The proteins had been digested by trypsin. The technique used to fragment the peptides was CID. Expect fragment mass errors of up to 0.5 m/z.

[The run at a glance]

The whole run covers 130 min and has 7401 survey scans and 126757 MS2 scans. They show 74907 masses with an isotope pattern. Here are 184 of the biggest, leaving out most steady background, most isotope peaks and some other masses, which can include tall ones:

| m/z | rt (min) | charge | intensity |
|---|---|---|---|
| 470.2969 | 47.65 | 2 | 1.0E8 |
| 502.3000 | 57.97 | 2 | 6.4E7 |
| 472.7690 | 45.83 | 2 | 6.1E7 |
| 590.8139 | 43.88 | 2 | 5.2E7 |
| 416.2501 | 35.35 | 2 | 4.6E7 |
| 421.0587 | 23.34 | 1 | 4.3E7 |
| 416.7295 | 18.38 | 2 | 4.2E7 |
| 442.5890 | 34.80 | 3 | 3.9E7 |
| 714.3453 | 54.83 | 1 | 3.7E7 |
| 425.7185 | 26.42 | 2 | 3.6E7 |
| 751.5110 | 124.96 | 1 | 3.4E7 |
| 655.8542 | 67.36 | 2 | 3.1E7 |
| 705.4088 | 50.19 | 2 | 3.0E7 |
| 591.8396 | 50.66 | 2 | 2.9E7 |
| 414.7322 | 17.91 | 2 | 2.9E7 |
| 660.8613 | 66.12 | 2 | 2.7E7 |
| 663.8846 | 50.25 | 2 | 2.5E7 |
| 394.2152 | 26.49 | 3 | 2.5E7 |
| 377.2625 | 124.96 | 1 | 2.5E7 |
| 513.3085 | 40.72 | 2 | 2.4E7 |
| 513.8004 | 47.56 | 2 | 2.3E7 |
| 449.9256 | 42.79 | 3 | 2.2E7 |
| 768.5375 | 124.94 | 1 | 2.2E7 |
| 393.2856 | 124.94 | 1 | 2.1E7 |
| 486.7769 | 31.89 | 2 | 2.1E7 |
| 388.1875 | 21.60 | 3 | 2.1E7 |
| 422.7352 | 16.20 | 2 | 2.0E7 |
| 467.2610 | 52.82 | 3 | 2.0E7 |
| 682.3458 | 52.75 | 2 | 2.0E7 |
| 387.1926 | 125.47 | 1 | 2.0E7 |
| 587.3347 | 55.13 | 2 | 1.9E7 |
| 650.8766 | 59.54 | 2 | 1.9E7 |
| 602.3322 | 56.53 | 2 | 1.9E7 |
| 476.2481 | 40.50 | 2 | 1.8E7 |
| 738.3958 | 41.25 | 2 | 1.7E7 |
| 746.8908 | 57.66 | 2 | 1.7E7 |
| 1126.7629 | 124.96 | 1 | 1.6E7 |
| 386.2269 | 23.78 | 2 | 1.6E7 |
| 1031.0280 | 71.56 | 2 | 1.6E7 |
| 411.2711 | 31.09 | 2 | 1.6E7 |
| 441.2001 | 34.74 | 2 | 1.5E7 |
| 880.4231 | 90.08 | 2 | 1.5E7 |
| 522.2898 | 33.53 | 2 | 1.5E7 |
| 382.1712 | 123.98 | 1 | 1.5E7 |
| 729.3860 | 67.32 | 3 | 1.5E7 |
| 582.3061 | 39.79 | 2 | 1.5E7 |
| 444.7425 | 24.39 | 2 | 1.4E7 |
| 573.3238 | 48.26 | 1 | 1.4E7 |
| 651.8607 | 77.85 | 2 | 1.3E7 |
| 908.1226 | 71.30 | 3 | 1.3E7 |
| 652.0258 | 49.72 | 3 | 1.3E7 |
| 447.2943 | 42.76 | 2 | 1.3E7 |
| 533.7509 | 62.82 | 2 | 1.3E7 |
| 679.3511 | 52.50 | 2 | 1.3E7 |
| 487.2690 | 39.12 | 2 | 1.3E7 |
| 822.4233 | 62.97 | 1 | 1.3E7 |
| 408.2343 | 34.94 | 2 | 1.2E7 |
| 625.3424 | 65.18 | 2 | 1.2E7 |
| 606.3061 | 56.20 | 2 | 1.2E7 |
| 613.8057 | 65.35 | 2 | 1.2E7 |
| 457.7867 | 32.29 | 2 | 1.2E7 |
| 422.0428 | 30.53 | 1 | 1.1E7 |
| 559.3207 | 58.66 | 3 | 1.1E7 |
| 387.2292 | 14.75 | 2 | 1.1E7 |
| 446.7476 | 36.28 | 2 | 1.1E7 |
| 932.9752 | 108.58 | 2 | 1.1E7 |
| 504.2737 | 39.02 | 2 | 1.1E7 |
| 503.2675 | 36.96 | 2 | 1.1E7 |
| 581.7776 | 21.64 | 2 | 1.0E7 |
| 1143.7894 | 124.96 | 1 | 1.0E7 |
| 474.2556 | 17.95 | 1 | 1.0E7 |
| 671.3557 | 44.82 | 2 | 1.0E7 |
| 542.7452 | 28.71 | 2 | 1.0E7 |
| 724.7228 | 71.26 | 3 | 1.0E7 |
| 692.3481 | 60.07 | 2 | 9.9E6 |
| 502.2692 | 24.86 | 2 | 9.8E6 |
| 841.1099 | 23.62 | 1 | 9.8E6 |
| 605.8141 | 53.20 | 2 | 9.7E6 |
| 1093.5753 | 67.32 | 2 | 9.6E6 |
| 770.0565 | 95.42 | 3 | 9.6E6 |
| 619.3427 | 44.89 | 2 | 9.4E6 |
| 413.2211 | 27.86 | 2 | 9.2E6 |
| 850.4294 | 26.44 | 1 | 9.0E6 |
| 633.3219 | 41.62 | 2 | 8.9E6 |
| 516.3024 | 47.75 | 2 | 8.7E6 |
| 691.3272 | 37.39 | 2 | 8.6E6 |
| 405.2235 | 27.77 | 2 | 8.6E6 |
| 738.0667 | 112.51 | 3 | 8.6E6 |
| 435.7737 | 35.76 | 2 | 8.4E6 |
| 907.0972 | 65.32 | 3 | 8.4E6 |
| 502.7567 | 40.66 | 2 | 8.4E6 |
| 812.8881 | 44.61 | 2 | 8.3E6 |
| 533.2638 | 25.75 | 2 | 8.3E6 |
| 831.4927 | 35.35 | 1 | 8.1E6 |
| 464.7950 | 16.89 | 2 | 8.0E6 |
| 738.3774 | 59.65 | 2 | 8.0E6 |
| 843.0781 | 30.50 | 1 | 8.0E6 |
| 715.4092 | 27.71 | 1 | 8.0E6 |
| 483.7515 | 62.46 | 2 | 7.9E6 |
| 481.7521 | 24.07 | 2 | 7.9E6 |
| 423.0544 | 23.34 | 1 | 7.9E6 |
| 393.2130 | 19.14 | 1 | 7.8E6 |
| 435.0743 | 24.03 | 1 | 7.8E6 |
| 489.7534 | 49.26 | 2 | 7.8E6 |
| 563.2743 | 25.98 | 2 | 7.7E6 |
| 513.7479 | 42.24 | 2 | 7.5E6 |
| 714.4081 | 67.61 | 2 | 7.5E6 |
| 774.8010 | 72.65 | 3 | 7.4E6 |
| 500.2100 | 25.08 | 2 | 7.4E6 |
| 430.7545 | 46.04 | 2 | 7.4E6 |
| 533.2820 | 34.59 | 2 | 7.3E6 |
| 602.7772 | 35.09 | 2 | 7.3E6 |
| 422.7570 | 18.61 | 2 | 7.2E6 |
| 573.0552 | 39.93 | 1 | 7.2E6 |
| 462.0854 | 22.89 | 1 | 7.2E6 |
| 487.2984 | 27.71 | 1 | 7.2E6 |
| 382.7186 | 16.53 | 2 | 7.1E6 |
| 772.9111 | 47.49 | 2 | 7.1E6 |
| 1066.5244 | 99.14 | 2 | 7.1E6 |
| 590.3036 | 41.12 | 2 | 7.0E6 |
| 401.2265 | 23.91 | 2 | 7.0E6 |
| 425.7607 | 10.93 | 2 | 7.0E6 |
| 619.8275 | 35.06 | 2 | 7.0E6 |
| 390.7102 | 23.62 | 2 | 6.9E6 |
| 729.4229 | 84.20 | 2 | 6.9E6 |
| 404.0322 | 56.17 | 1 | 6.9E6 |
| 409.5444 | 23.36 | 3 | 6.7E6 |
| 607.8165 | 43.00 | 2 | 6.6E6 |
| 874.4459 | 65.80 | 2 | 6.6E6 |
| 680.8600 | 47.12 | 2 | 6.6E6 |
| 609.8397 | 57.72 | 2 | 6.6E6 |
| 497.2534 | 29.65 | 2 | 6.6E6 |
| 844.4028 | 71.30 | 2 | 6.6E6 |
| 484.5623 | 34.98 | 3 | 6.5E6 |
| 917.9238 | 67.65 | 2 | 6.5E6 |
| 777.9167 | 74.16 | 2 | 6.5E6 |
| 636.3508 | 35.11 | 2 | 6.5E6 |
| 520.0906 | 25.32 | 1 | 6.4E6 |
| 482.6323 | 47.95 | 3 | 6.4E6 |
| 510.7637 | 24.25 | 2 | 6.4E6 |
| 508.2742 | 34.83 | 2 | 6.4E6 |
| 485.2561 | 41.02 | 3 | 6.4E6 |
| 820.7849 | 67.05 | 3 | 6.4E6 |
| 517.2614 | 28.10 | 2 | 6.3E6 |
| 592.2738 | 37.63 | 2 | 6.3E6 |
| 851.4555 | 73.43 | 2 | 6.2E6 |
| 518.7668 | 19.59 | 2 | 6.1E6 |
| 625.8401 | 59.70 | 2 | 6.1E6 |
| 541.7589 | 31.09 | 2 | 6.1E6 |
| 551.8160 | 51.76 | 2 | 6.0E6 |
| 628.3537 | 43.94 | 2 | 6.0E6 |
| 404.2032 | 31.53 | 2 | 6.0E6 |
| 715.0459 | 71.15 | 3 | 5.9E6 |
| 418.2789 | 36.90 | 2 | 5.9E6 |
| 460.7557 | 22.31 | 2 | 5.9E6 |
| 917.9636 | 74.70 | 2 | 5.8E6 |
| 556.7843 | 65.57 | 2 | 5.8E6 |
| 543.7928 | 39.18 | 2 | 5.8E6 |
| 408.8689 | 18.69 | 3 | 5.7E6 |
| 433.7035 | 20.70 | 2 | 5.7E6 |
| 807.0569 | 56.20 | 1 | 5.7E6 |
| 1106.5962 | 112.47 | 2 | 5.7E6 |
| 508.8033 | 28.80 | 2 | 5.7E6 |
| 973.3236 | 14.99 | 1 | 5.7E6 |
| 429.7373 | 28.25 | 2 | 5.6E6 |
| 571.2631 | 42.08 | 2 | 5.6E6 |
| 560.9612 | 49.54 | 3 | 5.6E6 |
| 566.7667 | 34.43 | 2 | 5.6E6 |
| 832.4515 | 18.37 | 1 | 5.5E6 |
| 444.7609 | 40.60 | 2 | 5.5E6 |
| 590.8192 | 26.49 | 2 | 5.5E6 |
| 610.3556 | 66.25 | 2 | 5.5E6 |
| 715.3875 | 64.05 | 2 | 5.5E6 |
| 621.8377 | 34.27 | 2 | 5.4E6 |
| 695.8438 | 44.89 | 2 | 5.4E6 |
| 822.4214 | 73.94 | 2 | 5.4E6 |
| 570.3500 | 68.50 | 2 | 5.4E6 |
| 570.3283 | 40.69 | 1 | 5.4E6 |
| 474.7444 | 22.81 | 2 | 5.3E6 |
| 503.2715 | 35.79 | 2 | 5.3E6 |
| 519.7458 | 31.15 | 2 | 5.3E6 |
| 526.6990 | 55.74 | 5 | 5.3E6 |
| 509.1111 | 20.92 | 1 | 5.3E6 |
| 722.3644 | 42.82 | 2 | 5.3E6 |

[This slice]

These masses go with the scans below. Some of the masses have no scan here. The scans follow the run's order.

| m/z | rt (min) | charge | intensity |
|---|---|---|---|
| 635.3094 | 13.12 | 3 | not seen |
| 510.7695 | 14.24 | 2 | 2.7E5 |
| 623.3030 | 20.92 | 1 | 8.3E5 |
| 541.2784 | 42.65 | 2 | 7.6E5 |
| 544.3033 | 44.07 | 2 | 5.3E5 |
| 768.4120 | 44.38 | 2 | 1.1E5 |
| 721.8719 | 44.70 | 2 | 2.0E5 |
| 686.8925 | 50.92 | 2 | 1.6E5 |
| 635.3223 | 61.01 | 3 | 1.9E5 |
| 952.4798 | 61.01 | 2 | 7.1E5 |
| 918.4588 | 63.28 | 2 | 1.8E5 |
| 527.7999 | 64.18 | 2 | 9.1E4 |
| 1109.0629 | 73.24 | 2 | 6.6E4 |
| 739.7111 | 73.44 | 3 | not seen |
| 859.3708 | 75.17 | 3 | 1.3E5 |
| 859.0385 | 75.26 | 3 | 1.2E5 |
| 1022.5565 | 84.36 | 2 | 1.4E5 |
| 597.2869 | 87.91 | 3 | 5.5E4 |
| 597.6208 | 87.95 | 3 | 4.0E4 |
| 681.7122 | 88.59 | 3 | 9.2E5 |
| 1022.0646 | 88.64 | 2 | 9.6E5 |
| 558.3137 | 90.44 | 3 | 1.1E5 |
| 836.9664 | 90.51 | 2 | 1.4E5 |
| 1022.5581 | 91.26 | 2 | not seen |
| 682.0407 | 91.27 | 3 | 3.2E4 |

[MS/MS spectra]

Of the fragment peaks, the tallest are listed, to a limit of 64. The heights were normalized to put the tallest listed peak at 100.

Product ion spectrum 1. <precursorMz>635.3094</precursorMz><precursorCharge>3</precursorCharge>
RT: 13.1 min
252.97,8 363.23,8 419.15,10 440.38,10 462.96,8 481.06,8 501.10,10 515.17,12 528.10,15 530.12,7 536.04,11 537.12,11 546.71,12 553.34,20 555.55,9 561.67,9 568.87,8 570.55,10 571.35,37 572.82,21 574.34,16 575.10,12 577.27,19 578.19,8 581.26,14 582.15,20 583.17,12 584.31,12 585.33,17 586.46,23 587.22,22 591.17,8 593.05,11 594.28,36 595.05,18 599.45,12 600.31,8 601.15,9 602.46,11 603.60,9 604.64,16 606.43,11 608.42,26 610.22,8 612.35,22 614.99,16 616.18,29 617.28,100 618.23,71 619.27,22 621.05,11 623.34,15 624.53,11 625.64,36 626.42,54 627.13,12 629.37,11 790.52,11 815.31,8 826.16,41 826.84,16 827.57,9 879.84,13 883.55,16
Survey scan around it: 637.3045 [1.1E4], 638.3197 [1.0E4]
Assignments:
b2 252.97
b6 553.34
y17++ 790.52
y18++ 826.16
y19++ 883.55
Best hit: HDASAANASATSSKPTTSAK as its M+1 isotope
Conf.: 0.40
Alternative assignments: none in contention

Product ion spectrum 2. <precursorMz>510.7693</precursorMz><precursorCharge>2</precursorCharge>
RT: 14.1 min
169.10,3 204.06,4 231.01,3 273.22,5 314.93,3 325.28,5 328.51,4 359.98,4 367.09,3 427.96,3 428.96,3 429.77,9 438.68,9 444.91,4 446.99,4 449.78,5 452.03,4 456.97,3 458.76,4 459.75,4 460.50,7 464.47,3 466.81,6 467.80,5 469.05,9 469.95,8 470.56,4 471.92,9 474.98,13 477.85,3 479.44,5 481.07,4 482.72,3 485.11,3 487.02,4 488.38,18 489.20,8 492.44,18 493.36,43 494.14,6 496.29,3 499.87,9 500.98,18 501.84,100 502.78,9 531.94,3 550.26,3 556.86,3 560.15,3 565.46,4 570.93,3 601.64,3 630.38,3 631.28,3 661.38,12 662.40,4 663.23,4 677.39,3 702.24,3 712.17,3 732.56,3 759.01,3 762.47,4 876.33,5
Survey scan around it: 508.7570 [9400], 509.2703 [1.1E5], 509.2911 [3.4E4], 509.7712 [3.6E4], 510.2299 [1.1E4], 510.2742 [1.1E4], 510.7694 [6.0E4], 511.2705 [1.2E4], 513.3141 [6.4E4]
Assignments:
a3 204.06
b5 359.98
y10-H2O++ 429.77
y10++ 438.68
precursor-H2O++ 501.84
b8 631.28
y7 661.38
y7 M+1 662.40
y10 876.33
Best hit: SGSGATAVTAAK
Conf.: 0.99
Alternative assignments: none in contention

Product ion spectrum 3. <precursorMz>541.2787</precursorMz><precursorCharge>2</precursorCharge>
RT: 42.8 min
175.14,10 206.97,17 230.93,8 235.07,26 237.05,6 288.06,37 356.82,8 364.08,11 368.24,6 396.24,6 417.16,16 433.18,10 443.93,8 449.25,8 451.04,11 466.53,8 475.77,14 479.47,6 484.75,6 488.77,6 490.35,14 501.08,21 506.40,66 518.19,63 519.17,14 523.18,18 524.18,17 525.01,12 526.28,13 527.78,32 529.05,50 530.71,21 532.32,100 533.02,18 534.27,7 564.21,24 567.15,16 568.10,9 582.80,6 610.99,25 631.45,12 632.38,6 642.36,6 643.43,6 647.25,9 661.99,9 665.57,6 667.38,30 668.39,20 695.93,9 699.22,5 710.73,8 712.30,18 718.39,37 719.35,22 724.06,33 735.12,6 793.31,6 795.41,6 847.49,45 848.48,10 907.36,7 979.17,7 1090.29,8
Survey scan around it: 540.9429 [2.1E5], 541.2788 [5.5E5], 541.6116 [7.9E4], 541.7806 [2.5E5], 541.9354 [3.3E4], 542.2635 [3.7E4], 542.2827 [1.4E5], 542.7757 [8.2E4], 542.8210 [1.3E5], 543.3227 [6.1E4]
Assignments:
y1 175.14
a2 206.97
b2 235.07
y2 288.06
b3 364.08
y3 417.16
b4-H2O 433.18
b4 451.04
y4 518.19
y4 M+1 519.17
precursor-H2O++ 532.32
b5 564.21
y5 631.45
y5 M+1 632.38
b6-H2O 647.25
y6 718.39
y6 M+1 719.35
y7 847.49
y7 M+1 848.48
b8 907.36
Best hit: AYESLTELR
Conf.: 0.99
Alternative assignments: none in contention

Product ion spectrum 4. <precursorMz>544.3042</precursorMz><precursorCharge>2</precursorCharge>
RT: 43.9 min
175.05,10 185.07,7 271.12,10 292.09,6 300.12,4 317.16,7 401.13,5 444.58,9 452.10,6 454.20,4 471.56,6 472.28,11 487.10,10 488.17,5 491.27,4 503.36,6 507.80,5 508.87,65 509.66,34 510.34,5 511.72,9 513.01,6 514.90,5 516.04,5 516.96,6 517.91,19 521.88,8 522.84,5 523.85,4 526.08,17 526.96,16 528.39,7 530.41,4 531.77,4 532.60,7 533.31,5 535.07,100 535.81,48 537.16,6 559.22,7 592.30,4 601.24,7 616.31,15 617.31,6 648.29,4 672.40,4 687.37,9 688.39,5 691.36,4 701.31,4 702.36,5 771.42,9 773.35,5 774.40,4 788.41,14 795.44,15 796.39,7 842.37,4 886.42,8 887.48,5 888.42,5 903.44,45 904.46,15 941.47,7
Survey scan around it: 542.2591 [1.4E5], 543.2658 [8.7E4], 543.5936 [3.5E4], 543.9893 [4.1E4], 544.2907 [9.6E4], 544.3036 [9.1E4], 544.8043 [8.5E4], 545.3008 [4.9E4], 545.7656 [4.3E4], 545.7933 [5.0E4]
Assignments:
b2 185.07
y3 317.16
b4 401.13
b5-H2O 454.20
b5 472.28
y10++ 508.87
precursor-H2O++ 535.07
b6 601.24
y6 616.31
y6 M+1 617.31
y7 687.37
b8 or y8-NH3 771.42
y8 788.41
y9-NH3 886.42
y9-NH3 M+1 887.48
y9 903.44
y9 M+1 904.46
b10 941.47
Best hit: ALDTAEGLGLK
Conf.: 0.99
Alternative assignments: none in contention

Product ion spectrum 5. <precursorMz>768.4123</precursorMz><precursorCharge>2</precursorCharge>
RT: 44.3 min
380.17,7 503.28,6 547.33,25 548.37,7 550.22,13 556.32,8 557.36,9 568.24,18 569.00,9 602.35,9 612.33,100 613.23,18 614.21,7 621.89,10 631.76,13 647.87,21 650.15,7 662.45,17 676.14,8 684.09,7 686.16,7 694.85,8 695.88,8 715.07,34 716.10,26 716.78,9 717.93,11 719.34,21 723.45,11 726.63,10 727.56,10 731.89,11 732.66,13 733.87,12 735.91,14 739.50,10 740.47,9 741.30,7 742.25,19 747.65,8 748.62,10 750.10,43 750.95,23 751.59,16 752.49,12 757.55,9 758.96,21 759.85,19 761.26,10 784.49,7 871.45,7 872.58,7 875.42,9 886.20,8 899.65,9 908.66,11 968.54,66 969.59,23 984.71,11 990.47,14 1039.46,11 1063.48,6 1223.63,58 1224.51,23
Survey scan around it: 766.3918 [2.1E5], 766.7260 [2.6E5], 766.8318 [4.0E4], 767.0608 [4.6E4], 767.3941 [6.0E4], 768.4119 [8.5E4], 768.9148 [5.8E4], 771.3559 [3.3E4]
Assignments:
y5 503.28
b7-H2O 550.22
y6-H2O 556.32
y6-NH3 557.36
b7 568.24
y13++ 612.33
y14++ 647.87
y8 784.49
y9 871.45
y10 968.54
y10 M+1 969.59
y11 1039.46
y13 1223.63
y13 M+1 1224.51
Best hit: AVAAPSAPSPLAAAGER
Conf.: 0.99
Alternative assignments: none in contention

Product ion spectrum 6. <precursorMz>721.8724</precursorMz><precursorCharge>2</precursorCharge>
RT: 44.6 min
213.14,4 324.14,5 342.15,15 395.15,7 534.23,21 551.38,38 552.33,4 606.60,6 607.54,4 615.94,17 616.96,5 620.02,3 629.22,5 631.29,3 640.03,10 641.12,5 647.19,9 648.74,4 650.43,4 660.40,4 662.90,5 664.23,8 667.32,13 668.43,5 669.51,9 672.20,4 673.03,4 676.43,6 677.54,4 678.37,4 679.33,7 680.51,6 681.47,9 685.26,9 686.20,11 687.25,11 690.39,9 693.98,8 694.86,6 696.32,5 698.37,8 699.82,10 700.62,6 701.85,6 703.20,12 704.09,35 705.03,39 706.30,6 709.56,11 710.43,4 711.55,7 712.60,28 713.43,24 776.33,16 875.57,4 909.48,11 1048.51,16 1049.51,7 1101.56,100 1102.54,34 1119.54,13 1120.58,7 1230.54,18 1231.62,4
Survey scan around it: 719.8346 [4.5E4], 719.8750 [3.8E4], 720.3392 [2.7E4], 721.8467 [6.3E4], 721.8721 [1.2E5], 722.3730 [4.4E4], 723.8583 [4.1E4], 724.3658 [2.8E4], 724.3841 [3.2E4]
Assignments:
b2 213.14
b3 342.15
y5 534.23
y10++ 551.38
y11++ 615.94
y6-H2O 629.22
y6 647.19
b6 667.32
b6 M+1 668.43
precursor-H2O++ 712.60
y7 776.33
b8 909.48
y10 1101.56
y10 M+1 1102.54
y11 1230.54
y11 M+1 1231.62
Best hit: VLEPEVEISQDGK
Conf.: 0.99
Alternative assignments: none in contention

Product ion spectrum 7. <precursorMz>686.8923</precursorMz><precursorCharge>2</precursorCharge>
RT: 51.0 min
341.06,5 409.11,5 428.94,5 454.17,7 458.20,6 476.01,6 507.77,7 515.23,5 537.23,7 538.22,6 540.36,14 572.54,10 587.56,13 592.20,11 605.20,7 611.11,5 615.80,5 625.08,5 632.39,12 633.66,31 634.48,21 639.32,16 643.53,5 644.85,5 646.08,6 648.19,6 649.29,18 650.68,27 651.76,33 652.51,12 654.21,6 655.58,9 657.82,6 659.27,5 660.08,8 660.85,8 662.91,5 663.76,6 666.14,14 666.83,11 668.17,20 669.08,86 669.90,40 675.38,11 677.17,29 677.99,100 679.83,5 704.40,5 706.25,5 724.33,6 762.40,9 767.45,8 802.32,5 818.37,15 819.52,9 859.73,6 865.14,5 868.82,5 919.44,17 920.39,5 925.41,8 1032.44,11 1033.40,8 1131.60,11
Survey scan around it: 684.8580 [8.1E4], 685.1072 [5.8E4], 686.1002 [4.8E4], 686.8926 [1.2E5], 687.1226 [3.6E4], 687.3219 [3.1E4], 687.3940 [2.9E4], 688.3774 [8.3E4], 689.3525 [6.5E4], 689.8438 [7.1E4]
Assignments:
b3 341.06
b4 454.17
b5-H2O 537.23
precursor-H2O++ 677.99
y6 704.40
y7 818.37
y7 M+1 819.52
y8 919.44
y8 M+1 920.39
y9 1032.44
y9 M+1 1033.40
y10 1131.60
Best hit: QLVLTNTSLVER
Conf.: 0.60
Alternative assignments: none in contention

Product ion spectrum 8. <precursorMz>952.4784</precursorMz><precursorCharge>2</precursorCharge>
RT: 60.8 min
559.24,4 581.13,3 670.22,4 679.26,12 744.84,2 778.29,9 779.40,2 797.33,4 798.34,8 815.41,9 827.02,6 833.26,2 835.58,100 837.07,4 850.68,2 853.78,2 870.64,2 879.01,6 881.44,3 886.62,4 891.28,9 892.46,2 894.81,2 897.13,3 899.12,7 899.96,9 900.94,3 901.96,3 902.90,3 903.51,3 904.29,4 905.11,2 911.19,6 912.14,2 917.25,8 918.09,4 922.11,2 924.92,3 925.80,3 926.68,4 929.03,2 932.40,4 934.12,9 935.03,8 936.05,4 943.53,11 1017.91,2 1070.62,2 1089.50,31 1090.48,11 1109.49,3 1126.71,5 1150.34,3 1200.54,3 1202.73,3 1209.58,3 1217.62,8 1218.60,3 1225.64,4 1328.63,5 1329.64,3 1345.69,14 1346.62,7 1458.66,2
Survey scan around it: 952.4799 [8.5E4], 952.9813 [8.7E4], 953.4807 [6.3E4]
Assignments:
b5 559.24
b6-NH3 670.22
y6 679.26
y7 778.29
y7 M+1 779.40
b7-H2O 797.33
b7-NH3 798.34
b7 815.41
y15++ 835.58
y16++ 879.01
y8 891.28
y8 M+1 892.46
precursor-H2O++ 943.53
y10 1089.50
y10 M+1 1090.48
b10-NH3 1109.49
b10 1126.71
y11-NH3 1200.54
y11 1217.62
y11 M+1 1218.60
b11 1225.64
y12-NH3 1328.63
y12-NH3 M+1 1329.64
y12 1345.69
y12 M+1 1346.62
y13 1458.66
Best hit: FSPNIQQPTIVSGSWDK
Conf.: 0.99
Alternative assignments: none in contention

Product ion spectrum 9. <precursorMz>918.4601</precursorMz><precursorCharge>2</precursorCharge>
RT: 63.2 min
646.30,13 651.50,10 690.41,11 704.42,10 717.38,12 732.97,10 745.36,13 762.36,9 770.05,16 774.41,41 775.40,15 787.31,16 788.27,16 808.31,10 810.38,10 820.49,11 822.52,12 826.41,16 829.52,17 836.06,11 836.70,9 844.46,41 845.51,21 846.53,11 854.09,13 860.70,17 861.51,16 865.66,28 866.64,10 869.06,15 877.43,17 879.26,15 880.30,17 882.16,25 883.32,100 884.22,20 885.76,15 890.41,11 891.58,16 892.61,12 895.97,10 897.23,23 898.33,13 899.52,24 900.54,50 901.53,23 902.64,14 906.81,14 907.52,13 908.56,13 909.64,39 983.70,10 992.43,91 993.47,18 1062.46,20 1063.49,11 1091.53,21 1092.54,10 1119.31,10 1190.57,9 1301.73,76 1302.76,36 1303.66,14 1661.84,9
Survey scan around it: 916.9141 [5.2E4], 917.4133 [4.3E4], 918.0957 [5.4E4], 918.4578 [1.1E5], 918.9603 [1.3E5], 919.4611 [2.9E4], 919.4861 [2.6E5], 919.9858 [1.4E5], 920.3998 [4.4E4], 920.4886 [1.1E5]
Assignments:
y6 646.30
y13++ 651.50
y7 717.38
b8 745.36
y8 774.41
y8 M+1 775.40
b9-H2O 826.41
b9 844.46
b9 M+1 845.51
precursor-H2O++ 909.64
y10 992.43
y10 M+1 993.47
b11 1062.46
b11 M+1 1063.49
y11 1091.53
y11 M+1 1092.54
b13 1190.57
y13 1301.73
y13 M+1 1302.76
y17 1661.84
Best hit: SSSSDAPLVAFGASDGVIR
Conf.: 0.90
Alternative assignments: none in contention

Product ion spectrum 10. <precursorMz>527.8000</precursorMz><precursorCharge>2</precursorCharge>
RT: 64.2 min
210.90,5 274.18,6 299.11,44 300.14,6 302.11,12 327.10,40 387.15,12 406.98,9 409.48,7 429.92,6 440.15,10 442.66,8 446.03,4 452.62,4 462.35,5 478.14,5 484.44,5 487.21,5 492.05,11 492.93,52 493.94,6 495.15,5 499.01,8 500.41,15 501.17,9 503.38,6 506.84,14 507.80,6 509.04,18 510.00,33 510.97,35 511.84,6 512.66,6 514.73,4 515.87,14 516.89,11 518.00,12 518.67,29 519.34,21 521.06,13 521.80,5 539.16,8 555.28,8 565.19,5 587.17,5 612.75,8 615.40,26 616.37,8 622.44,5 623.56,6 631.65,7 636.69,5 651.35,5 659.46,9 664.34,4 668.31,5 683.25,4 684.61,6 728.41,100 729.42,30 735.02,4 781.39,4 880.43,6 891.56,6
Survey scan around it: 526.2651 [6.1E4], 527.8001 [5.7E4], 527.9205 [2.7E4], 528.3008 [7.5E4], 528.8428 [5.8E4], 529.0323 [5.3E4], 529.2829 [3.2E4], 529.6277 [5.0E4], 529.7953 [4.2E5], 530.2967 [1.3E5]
Assignments:
y2 274.18
a2 299.11
b2 327.10
y3 387.15
b3 440.15
y4 500.41
precursor-H2O++ 518.67
b4 555.28
y5 615.40
y5 M+1 616.37
b5 668.31
y6 728.41
y6 M+1 729.42
b6 781.39
b7 880.43
y7 891.56
Best hit: YYLDLIVR
Conf.: 0.99
Alternative assignments: none in contention

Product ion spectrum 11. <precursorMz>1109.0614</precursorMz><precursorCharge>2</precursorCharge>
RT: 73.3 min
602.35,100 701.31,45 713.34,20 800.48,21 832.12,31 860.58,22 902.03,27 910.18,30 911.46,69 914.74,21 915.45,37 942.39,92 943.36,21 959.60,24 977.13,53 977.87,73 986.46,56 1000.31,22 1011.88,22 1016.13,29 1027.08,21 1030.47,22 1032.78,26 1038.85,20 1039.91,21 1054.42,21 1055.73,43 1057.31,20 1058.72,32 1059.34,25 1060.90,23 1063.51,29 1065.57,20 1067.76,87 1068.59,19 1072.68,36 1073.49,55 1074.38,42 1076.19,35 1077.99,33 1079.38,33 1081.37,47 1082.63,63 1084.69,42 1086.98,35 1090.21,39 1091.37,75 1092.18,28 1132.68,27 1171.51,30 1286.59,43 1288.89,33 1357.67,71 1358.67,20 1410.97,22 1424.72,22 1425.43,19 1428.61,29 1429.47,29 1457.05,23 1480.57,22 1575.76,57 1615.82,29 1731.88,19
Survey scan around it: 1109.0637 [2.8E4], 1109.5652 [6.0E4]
Assignments:
y4 602.35
y5 701.31
y6 800.48
b9 860.58
y17++ 910.18
y7 915.45
y8 986.46
y10 1171.51
y11 1286.59
y12 1357.67
y12 M+1 1358.67
y13 1428.61
y13 M+1 1429.47
y14 1575.76
b17 1615.82
y16 1731.88
Best hit: LLATSGVFAADNAADVVTYYR
Conf.: 0.99
Alternative assignments: none in contention

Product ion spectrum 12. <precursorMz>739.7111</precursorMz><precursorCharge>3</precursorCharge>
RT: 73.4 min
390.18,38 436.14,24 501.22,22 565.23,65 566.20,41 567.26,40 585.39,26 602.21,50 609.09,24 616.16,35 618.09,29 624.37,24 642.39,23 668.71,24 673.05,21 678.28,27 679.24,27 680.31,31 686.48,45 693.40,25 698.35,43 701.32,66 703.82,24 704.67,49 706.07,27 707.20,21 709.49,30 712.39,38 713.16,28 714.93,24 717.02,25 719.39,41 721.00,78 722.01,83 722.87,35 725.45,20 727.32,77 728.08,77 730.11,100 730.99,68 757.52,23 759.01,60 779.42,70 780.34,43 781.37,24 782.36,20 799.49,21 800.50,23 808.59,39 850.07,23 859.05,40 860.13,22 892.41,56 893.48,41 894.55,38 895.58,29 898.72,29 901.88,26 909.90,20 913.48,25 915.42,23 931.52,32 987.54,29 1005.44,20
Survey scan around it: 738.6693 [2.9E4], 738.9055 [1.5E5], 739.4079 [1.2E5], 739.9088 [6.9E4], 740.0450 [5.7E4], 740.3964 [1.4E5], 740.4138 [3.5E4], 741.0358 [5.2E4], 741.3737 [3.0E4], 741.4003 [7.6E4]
The same neutral mass as scan 11, in a different charge state and at about the same time. Shared peaks include scan 11's y4, y5, y6, y7 and y17++.
Assignments:
y3 501.22
y4 602.21
b7-H2O 624.37
b7 642.39
y12++ 679.24
y5 701.32
b15++ 709.49
y13++ 714.93
b16++ 759.01
y6 800.50
b17++ 808.59
b18-H2O++ 850.07
b18++ 859.05
y17++ 909.90
y7 915.42
b10 931.52
Best hit: LLATSGVFAADNAADVVTYYR
Conf.: 0.99
Alternative assignments: none in contention

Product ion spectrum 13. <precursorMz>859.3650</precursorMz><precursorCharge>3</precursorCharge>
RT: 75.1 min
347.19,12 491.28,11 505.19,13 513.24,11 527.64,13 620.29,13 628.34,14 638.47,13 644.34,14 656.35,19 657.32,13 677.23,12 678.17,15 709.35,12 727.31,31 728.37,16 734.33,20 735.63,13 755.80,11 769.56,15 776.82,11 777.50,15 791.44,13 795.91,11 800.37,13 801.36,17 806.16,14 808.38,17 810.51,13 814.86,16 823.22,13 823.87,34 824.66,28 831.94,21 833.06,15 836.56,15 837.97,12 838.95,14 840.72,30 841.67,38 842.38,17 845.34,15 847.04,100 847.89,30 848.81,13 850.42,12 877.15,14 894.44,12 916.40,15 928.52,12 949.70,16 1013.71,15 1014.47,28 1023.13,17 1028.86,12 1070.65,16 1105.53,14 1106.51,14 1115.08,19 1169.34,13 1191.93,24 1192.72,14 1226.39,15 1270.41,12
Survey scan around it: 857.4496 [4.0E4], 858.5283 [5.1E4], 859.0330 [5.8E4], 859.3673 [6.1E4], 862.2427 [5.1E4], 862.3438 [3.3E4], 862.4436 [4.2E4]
Assignments:
y3 or b3 347.19
y5 505.19
b5-H2O 513.24
y6 620.29
y7 677.23
b6 678.17
y8 734.33
y15++ 800.37
b7 806.16
b15++ 841.67
b8-H2O 845.34
y9 894.44
y18++ or b17++ 949.70
y19++ 1023.13
b10 1105.53
y21++ or b21++ 1115.08
y11 1169.34
y12 1270.41
Best hit: EC(cam)GALFQGLESLTDC(cam)C(cam)GGDGTTAR as its M+1 isotope
Conf.: 0.99
Alternative assignments: none in contention

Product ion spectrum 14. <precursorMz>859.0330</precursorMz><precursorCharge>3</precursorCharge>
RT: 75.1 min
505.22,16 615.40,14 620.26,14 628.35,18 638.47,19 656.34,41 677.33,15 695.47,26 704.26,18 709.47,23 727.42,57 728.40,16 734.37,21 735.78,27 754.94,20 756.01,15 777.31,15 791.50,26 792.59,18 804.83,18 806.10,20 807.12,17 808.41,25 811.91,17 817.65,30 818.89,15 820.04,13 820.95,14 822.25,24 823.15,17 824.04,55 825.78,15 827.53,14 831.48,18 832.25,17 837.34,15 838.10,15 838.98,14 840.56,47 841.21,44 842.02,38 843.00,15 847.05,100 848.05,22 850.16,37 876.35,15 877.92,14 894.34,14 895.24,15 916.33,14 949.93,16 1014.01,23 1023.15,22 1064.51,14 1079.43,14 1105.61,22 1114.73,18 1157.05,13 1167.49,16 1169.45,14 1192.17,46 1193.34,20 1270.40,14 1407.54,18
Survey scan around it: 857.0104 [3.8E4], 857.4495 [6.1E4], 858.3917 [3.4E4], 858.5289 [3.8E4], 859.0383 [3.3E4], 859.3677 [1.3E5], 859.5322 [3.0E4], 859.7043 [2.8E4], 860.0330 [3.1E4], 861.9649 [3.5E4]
Assignments:
y5 505.22
y6 620.26
y7 677.33
y8 734.37
y14++ 735.78
b7 806.10
b15++ 841.21
y9-H2O or y17-H2O++ 876.35
y9 894.34
y19++ 1023.15
b20++ 1064.51
y20++ 1079.43
b21++ or y21++ 1114.73
y11 1169.45
b23-H2O++ or b11 1192.17
y12 1270.40
Best hit: EC(cam)GALFQGLESLTDC(cam)C(cam)GGDGTTAR
Conf.: 0.99
Alternative assignments: none in contention

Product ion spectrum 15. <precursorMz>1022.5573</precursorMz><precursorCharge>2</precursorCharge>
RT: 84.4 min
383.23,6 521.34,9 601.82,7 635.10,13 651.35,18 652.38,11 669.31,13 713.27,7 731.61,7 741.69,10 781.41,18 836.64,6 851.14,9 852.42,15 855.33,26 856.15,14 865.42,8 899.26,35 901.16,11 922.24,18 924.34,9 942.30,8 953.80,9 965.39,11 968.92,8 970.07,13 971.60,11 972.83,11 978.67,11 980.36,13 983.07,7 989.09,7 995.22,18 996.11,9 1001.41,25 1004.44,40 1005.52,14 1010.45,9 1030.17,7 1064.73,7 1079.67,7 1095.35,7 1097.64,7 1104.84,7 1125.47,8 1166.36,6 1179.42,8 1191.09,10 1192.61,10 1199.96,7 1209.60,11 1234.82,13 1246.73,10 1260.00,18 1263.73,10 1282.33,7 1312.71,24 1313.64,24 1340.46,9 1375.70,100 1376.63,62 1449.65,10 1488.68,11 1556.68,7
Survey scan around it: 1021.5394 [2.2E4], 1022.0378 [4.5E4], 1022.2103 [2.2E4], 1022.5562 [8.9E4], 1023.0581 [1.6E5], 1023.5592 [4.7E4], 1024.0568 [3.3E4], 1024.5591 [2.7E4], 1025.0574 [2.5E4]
Assignments:
b7-H2O 651.35
b7 669.31
y7 781.41
y8 852.42
b9 or y17++ 865.42
y18++ 922.24
y9 or y19++ 965.39
y10 1064.73
b11 1079.67
b12 1192.61
b13-NH3 1246.73
b13 1263.73
y13 1375.70
y13 M+1 1376.63
b15 1449.65
y14 1488.68
Best hit: NSILGALPVDVIAN(deam)AYGISR
Conf.: 0.85
Alternative assignments: none in contention

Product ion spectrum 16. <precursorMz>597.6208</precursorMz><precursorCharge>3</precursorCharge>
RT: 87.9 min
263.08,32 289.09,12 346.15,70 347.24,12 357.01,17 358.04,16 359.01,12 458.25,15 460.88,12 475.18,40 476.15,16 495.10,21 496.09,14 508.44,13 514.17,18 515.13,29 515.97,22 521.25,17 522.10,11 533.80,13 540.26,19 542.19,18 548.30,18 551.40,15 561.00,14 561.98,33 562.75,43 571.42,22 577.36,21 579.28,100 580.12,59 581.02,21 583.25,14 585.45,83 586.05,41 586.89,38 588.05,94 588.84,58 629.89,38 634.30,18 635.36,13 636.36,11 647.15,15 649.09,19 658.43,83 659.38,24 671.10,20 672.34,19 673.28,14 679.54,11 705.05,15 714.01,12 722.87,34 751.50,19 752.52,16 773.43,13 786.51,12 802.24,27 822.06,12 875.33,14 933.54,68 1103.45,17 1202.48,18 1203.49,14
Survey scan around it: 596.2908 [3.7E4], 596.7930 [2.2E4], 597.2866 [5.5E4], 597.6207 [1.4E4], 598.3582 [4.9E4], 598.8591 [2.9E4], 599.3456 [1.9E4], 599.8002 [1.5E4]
Assignments:
y2 289.09
y3 346.15
y8++ 458.25
y4 475.18
y4 M+1 476.15
b9++ 495.10
b5-H2O 514.17
y9++ or b5-NH3 515.13
y5 588.05
y11++ 629.89
b6 647.15
b12++ 658.43
y12++ 679.54
b13++ 722.87
b14++ 751.50
y14++ 773.43
y7 802.24
b8 875.33
b10 1103.45
b11 1202.48
b11 M+1 1203.49
Best hit: EDSTVDDLIDVIEGNR as its M+1 isotope
Conf.: 0.99
Alternative assignments: none in contention

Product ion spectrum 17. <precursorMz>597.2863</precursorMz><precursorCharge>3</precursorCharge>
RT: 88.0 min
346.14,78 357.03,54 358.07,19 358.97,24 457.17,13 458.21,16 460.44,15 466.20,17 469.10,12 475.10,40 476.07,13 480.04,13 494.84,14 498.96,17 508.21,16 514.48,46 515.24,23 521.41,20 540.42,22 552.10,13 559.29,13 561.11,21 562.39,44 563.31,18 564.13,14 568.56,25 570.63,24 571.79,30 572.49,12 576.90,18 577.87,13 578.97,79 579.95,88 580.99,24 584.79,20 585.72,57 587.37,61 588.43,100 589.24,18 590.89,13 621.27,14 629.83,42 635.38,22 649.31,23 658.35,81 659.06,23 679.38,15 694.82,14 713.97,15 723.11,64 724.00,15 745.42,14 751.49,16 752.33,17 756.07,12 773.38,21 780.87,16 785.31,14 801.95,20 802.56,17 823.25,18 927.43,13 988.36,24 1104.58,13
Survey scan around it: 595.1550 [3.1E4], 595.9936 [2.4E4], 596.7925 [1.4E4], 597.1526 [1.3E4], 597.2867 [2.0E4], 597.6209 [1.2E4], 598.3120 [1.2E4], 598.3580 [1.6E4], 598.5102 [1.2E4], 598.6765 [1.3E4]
Assignments:
y3 346.14
y4-H2O 457.17
y8++ or y4-NH3 458.21
y4 475.10
y4 M+1 476.07
b9++ 494.84
y9++ 514.48
b10++ 552.10
y10++ 572.49
y5 588.43
y5 M+1 589.24
y11++ 629.83
b12++ 658.35
y12++ 679.38
b13-H2O++ 713.97
b13++ 723.11
b14++ 751.49
y14++ 773.38
y7-NH3 785.31
b9 988.36
Best hit: EDSTVDDLIDVIEGNR
Conf.: 0.99
Alternative assignments: none in contention

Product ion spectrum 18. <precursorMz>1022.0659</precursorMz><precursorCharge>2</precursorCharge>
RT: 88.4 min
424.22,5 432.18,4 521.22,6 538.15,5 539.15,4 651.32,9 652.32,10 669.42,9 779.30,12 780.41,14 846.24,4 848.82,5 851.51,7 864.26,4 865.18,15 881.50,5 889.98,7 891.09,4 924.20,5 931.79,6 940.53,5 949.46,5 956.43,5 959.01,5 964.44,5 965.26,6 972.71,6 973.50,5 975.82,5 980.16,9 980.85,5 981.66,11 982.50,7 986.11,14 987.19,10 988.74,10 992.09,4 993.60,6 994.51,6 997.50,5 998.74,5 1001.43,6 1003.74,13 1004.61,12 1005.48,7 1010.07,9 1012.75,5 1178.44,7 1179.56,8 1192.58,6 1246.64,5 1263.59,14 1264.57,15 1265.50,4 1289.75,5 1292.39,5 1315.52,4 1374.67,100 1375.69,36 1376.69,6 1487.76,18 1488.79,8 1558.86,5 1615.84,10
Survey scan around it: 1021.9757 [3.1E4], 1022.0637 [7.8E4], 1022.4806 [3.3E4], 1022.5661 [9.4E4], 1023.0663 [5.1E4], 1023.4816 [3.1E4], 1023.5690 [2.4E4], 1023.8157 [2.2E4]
Relative to scan 15, this peptide measures about 0.98 Da lighter. The peaks in common include that scan's b7, b12 and b13.
Assignments:
y4 432.18
b6-H2O 538.15
b7-H2O 651.32
b7-NH3 652.32
b7 669.42
y7 780.41
y8 851.51
y17++ or b9 865.18
y9 964.44
y11 1178.44
b12 1192.58
b13-NH3 1246.64
b13 1263.59
y13 1374.67
y13 M+1 1375.69
y14 1487.76
y14 M+1 1488.79
y15 1558.86
y16 1615.84
Best hit: NSILGALPVDVIANAYGISR
Conf.: 0.99
Alternative assignments: none in contention

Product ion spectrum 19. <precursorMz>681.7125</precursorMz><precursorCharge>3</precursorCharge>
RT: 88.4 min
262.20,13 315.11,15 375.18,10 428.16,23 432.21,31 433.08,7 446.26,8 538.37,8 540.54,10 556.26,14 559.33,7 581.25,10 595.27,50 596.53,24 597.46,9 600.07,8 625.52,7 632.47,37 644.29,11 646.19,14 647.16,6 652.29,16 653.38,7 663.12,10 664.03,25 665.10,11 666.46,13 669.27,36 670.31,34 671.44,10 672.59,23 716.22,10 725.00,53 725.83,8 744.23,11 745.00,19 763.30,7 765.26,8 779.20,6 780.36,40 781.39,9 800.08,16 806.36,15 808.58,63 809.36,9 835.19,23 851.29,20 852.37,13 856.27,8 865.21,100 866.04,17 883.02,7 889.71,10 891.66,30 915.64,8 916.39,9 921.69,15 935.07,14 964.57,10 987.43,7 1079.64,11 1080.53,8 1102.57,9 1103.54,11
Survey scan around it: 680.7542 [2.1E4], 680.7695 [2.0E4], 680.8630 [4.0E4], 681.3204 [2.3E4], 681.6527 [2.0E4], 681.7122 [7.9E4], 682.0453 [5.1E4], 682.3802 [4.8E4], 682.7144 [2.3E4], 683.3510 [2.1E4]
Same neutral mass as scan 18, at another charge and at about the same time. Shared peaks include that scan's b7, y4, y7, y8 and y9.
Assignments:
y2 262.20
b3 315.11
y3 375.18
b4 428.16
y4 432.21
y4 M+1 433.08
b11++ 540.54
b6 556.26
y5 595.27
b13++ 632.47
b7-NH3 652.29
b7-NH3 M+1 653.38
b7 669.27
b15++ 725.00
y14++ 744.23
y7-NH3 763.30
y7 780.36
y7 M+1 781.39
b16++ 806.36
y16++ 808.58
b17++ 835.19
y8 851.29
y8 M+1 852.37
y17++ 865.21
b18++ 891.66
y18++ 921.69
b19++ 935.07
y9 964.57
b11 1079.64
b11 M+1 1080.53
Best hit: NSILGALPVDVIANAYGISR
Conf.: 0.99
Alternative assignments: none in contention

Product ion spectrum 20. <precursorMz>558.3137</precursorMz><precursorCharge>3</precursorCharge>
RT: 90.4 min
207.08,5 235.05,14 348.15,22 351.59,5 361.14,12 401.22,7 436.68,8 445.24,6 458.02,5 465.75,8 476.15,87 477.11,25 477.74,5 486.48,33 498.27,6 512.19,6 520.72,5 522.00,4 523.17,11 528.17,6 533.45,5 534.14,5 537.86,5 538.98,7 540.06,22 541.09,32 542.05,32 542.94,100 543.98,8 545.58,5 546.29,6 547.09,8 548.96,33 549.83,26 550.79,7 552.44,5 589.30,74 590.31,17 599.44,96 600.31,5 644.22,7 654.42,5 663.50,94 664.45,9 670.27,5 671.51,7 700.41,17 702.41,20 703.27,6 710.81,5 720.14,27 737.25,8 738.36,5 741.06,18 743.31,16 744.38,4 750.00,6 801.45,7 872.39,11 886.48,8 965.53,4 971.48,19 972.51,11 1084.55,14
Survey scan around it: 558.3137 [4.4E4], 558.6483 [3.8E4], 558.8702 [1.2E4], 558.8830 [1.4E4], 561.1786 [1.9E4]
Assignments:
a2 207.08
b2 235.05
b3 348.15
y3 361.14
y7++ 401.22
b8++ 436.68
b4 445.24
y8++ 465.75
y4 476.15
y4 M+1 477.11
b9++ 486.48
b10++ 542.94
y5 589.30
y5 M+1 590.31
b11++ 599.44
b6 644.22
y12++ 663.50
b13++ 700.41
y6 702.41
y6 M+1 703.27
y13++ 720.14
b14-H2O++ 741.06
b7 743.31
b7 M+1 744.38
b14++ 750.00
b8 872.39
b9 971.48
b9 M+1 972.51
b10 1084.55
Best hit: AYIPQAVEVLLDSVR
Conf.: 0.99
Alternative assignments: none in contention

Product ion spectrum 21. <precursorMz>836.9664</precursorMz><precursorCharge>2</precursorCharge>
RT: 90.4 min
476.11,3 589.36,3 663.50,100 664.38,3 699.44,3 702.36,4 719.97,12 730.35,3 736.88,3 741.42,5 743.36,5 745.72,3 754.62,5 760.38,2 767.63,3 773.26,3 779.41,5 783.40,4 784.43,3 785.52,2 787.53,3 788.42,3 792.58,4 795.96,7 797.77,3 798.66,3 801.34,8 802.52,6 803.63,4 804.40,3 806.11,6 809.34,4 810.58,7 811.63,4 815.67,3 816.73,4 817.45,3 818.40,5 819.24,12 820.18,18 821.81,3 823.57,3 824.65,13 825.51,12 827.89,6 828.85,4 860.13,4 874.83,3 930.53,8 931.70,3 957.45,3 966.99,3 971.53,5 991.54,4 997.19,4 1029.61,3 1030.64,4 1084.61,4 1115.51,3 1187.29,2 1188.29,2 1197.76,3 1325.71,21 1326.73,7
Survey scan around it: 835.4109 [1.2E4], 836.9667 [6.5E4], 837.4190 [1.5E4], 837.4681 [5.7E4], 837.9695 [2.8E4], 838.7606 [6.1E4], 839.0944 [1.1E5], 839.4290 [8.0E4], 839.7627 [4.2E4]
The same neutral mass as scan 20, in a different charge state and at about the same time. Recurring here: that scan's b7, b9, b10, y5, y6, y12++ and y13++.
Assignments:
y5 589.36
y12++ 663.50
y6 702.36
y13++ 719.97
b7 743.36
y7-H2O 783.40
y7 or y14++ 801.34
y8 930.53
y8 M+1 931.70
b9 971.53
y9 1029.61
b10 1084.61
b11 1197.76
y12 1325.71
y12 M+1 1326.73
Best hit: AYIPQAVEVLLDSVR
Conf.: 0.99
Alternative assignments: none in contention

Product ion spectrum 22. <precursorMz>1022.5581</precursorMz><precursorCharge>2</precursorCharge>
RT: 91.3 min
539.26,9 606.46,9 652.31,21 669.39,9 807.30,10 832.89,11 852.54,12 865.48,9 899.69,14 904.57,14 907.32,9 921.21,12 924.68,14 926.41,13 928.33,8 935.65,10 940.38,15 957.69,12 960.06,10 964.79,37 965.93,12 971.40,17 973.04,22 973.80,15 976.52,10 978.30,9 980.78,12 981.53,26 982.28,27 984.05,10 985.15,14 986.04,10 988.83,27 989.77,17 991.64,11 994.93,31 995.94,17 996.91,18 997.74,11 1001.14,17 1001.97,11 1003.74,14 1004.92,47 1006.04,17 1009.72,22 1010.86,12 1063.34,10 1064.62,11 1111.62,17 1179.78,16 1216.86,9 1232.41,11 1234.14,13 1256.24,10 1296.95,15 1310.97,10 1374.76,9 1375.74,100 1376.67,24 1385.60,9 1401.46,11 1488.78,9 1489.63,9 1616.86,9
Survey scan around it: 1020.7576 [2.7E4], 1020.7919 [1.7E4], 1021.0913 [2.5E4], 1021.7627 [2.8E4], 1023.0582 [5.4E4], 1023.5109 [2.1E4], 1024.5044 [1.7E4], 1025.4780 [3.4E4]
The same precursor as scan 15, but 7 min later. Shared peaks include scan 15's b7, y8, y10, y13 and y14.
Assignments:
b6-NH3 539.26
b7-NH3 652.31
b7 669.39
y8 852.54
b9 865.48
y10 1064.62
y11 1179.78
y13 1375.74
y13 M+1 1376.67
y14 1488.78
y14 M+1 1489.63
y16 1616.86
Best hit: NSILGALPVDVIAN(deam)AYGISR
Conf.: 0.80
Alternative assignments: none in contention

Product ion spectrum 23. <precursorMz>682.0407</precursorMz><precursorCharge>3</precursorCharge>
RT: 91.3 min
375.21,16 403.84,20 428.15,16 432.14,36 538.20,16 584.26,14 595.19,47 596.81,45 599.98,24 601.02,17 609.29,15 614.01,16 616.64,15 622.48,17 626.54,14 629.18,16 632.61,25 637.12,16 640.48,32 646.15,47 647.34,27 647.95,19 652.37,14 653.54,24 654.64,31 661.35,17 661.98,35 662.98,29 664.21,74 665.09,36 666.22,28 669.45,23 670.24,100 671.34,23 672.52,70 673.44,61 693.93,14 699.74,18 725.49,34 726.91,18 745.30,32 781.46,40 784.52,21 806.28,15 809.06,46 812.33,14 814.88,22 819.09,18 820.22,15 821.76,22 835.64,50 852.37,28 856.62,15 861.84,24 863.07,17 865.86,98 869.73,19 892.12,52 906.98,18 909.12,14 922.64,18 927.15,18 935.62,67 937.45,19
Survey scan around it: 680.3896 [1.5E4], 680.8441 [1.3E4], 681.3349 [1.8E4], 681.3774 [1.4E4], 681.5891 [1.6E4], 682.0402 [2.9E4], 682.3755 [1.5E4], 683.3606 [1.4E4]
The same neutral mass as scan 15, in a different charge state, but 7 min later. Shared peaks include scan 15's b7, y7 and y8.
Assignments:
y3 375.21
b4 428.15
y4 432.14
b6-H2O 538.20
y5 595.19
b12++ 596.81
b13++ 632.61
b7 669.45
b15++ 725.49
y14++ 745.30
y7 781.46
y16++ 809.06
b17++ 835.64
y8 852.37
y17++ 865.86
b18++ 892.12
b19++ 935.62
Best hit: NSILGALPVDVIAN(deam)AYGISR
Conf.: 0.98
Alternative assignments: none in contention

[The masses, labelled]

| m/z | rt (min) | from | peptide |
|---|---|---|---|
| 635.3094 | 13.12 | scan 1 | HDASAANASATSSKPTTSAK as its M+1 isotope (only a guess) |
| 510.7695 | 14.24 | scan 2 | SGSGATAVTAAK |
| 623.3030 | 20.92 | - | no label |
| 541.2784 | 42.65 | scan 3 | AYESLTELR |
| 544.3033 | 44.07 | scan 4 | ALDTAEGLGLK |
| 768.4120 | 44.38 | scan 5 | AVAAPSAPSPLAAAGER |
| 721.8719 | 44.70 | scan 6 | VLEPEVEISQDGK |
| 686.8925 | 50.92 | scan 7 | QLVLTNTSLVER (uncertain) |
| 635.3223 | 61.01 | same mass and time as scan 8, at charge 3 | FSPNIQQPTIVSGSWDK |
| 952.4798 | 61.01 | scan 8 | FSPNIQQPTIVSGSWDK |
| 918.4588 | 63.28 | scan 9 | SSSSDAPLVAFGASDGVIR |
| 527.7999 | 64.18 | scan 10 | YYLDLIVR |
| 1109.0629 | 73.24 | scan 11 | LLATSGVFAADNAADVVTYYR |
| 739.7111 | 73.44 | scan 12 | LLATSGVFAADNAADVVTYYR |
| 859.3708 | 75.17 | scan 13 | EC(cam)GALFQGLESLTDC(cam)C(cam)GGDGTTAR as its M+1 isotope |
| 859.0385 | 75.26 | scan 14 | EC(cam)GALFQGLESLTDC(cam)C(cam)GGDGTTAR |
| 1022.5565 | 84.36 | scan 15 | NSILGALPVDVIAN(deam)AYGISR |
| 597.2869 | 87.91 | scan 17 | EDSTVDDLIDVIEGNR |
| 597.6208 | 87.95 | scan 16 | EDSTVDDLIDVIEGNR as its M+1 isotope |
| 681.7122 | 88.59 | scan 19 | NSILGALPVDVIANAYGISR |
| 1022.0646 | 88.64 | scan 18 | NSILGALPVDVIANAYGISR |
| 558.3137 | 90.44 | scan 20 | AYIPQAVEVLLDSVR |
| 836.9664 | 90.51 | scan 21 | AYIPQAVEVLLDSVR |
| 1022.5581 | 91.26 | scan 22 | NSILGALPVDVIAN(deam)AYGISR (uncertain) |
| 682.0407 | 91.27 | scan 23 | NSILGALPVDVIAN(deam)AYGISR |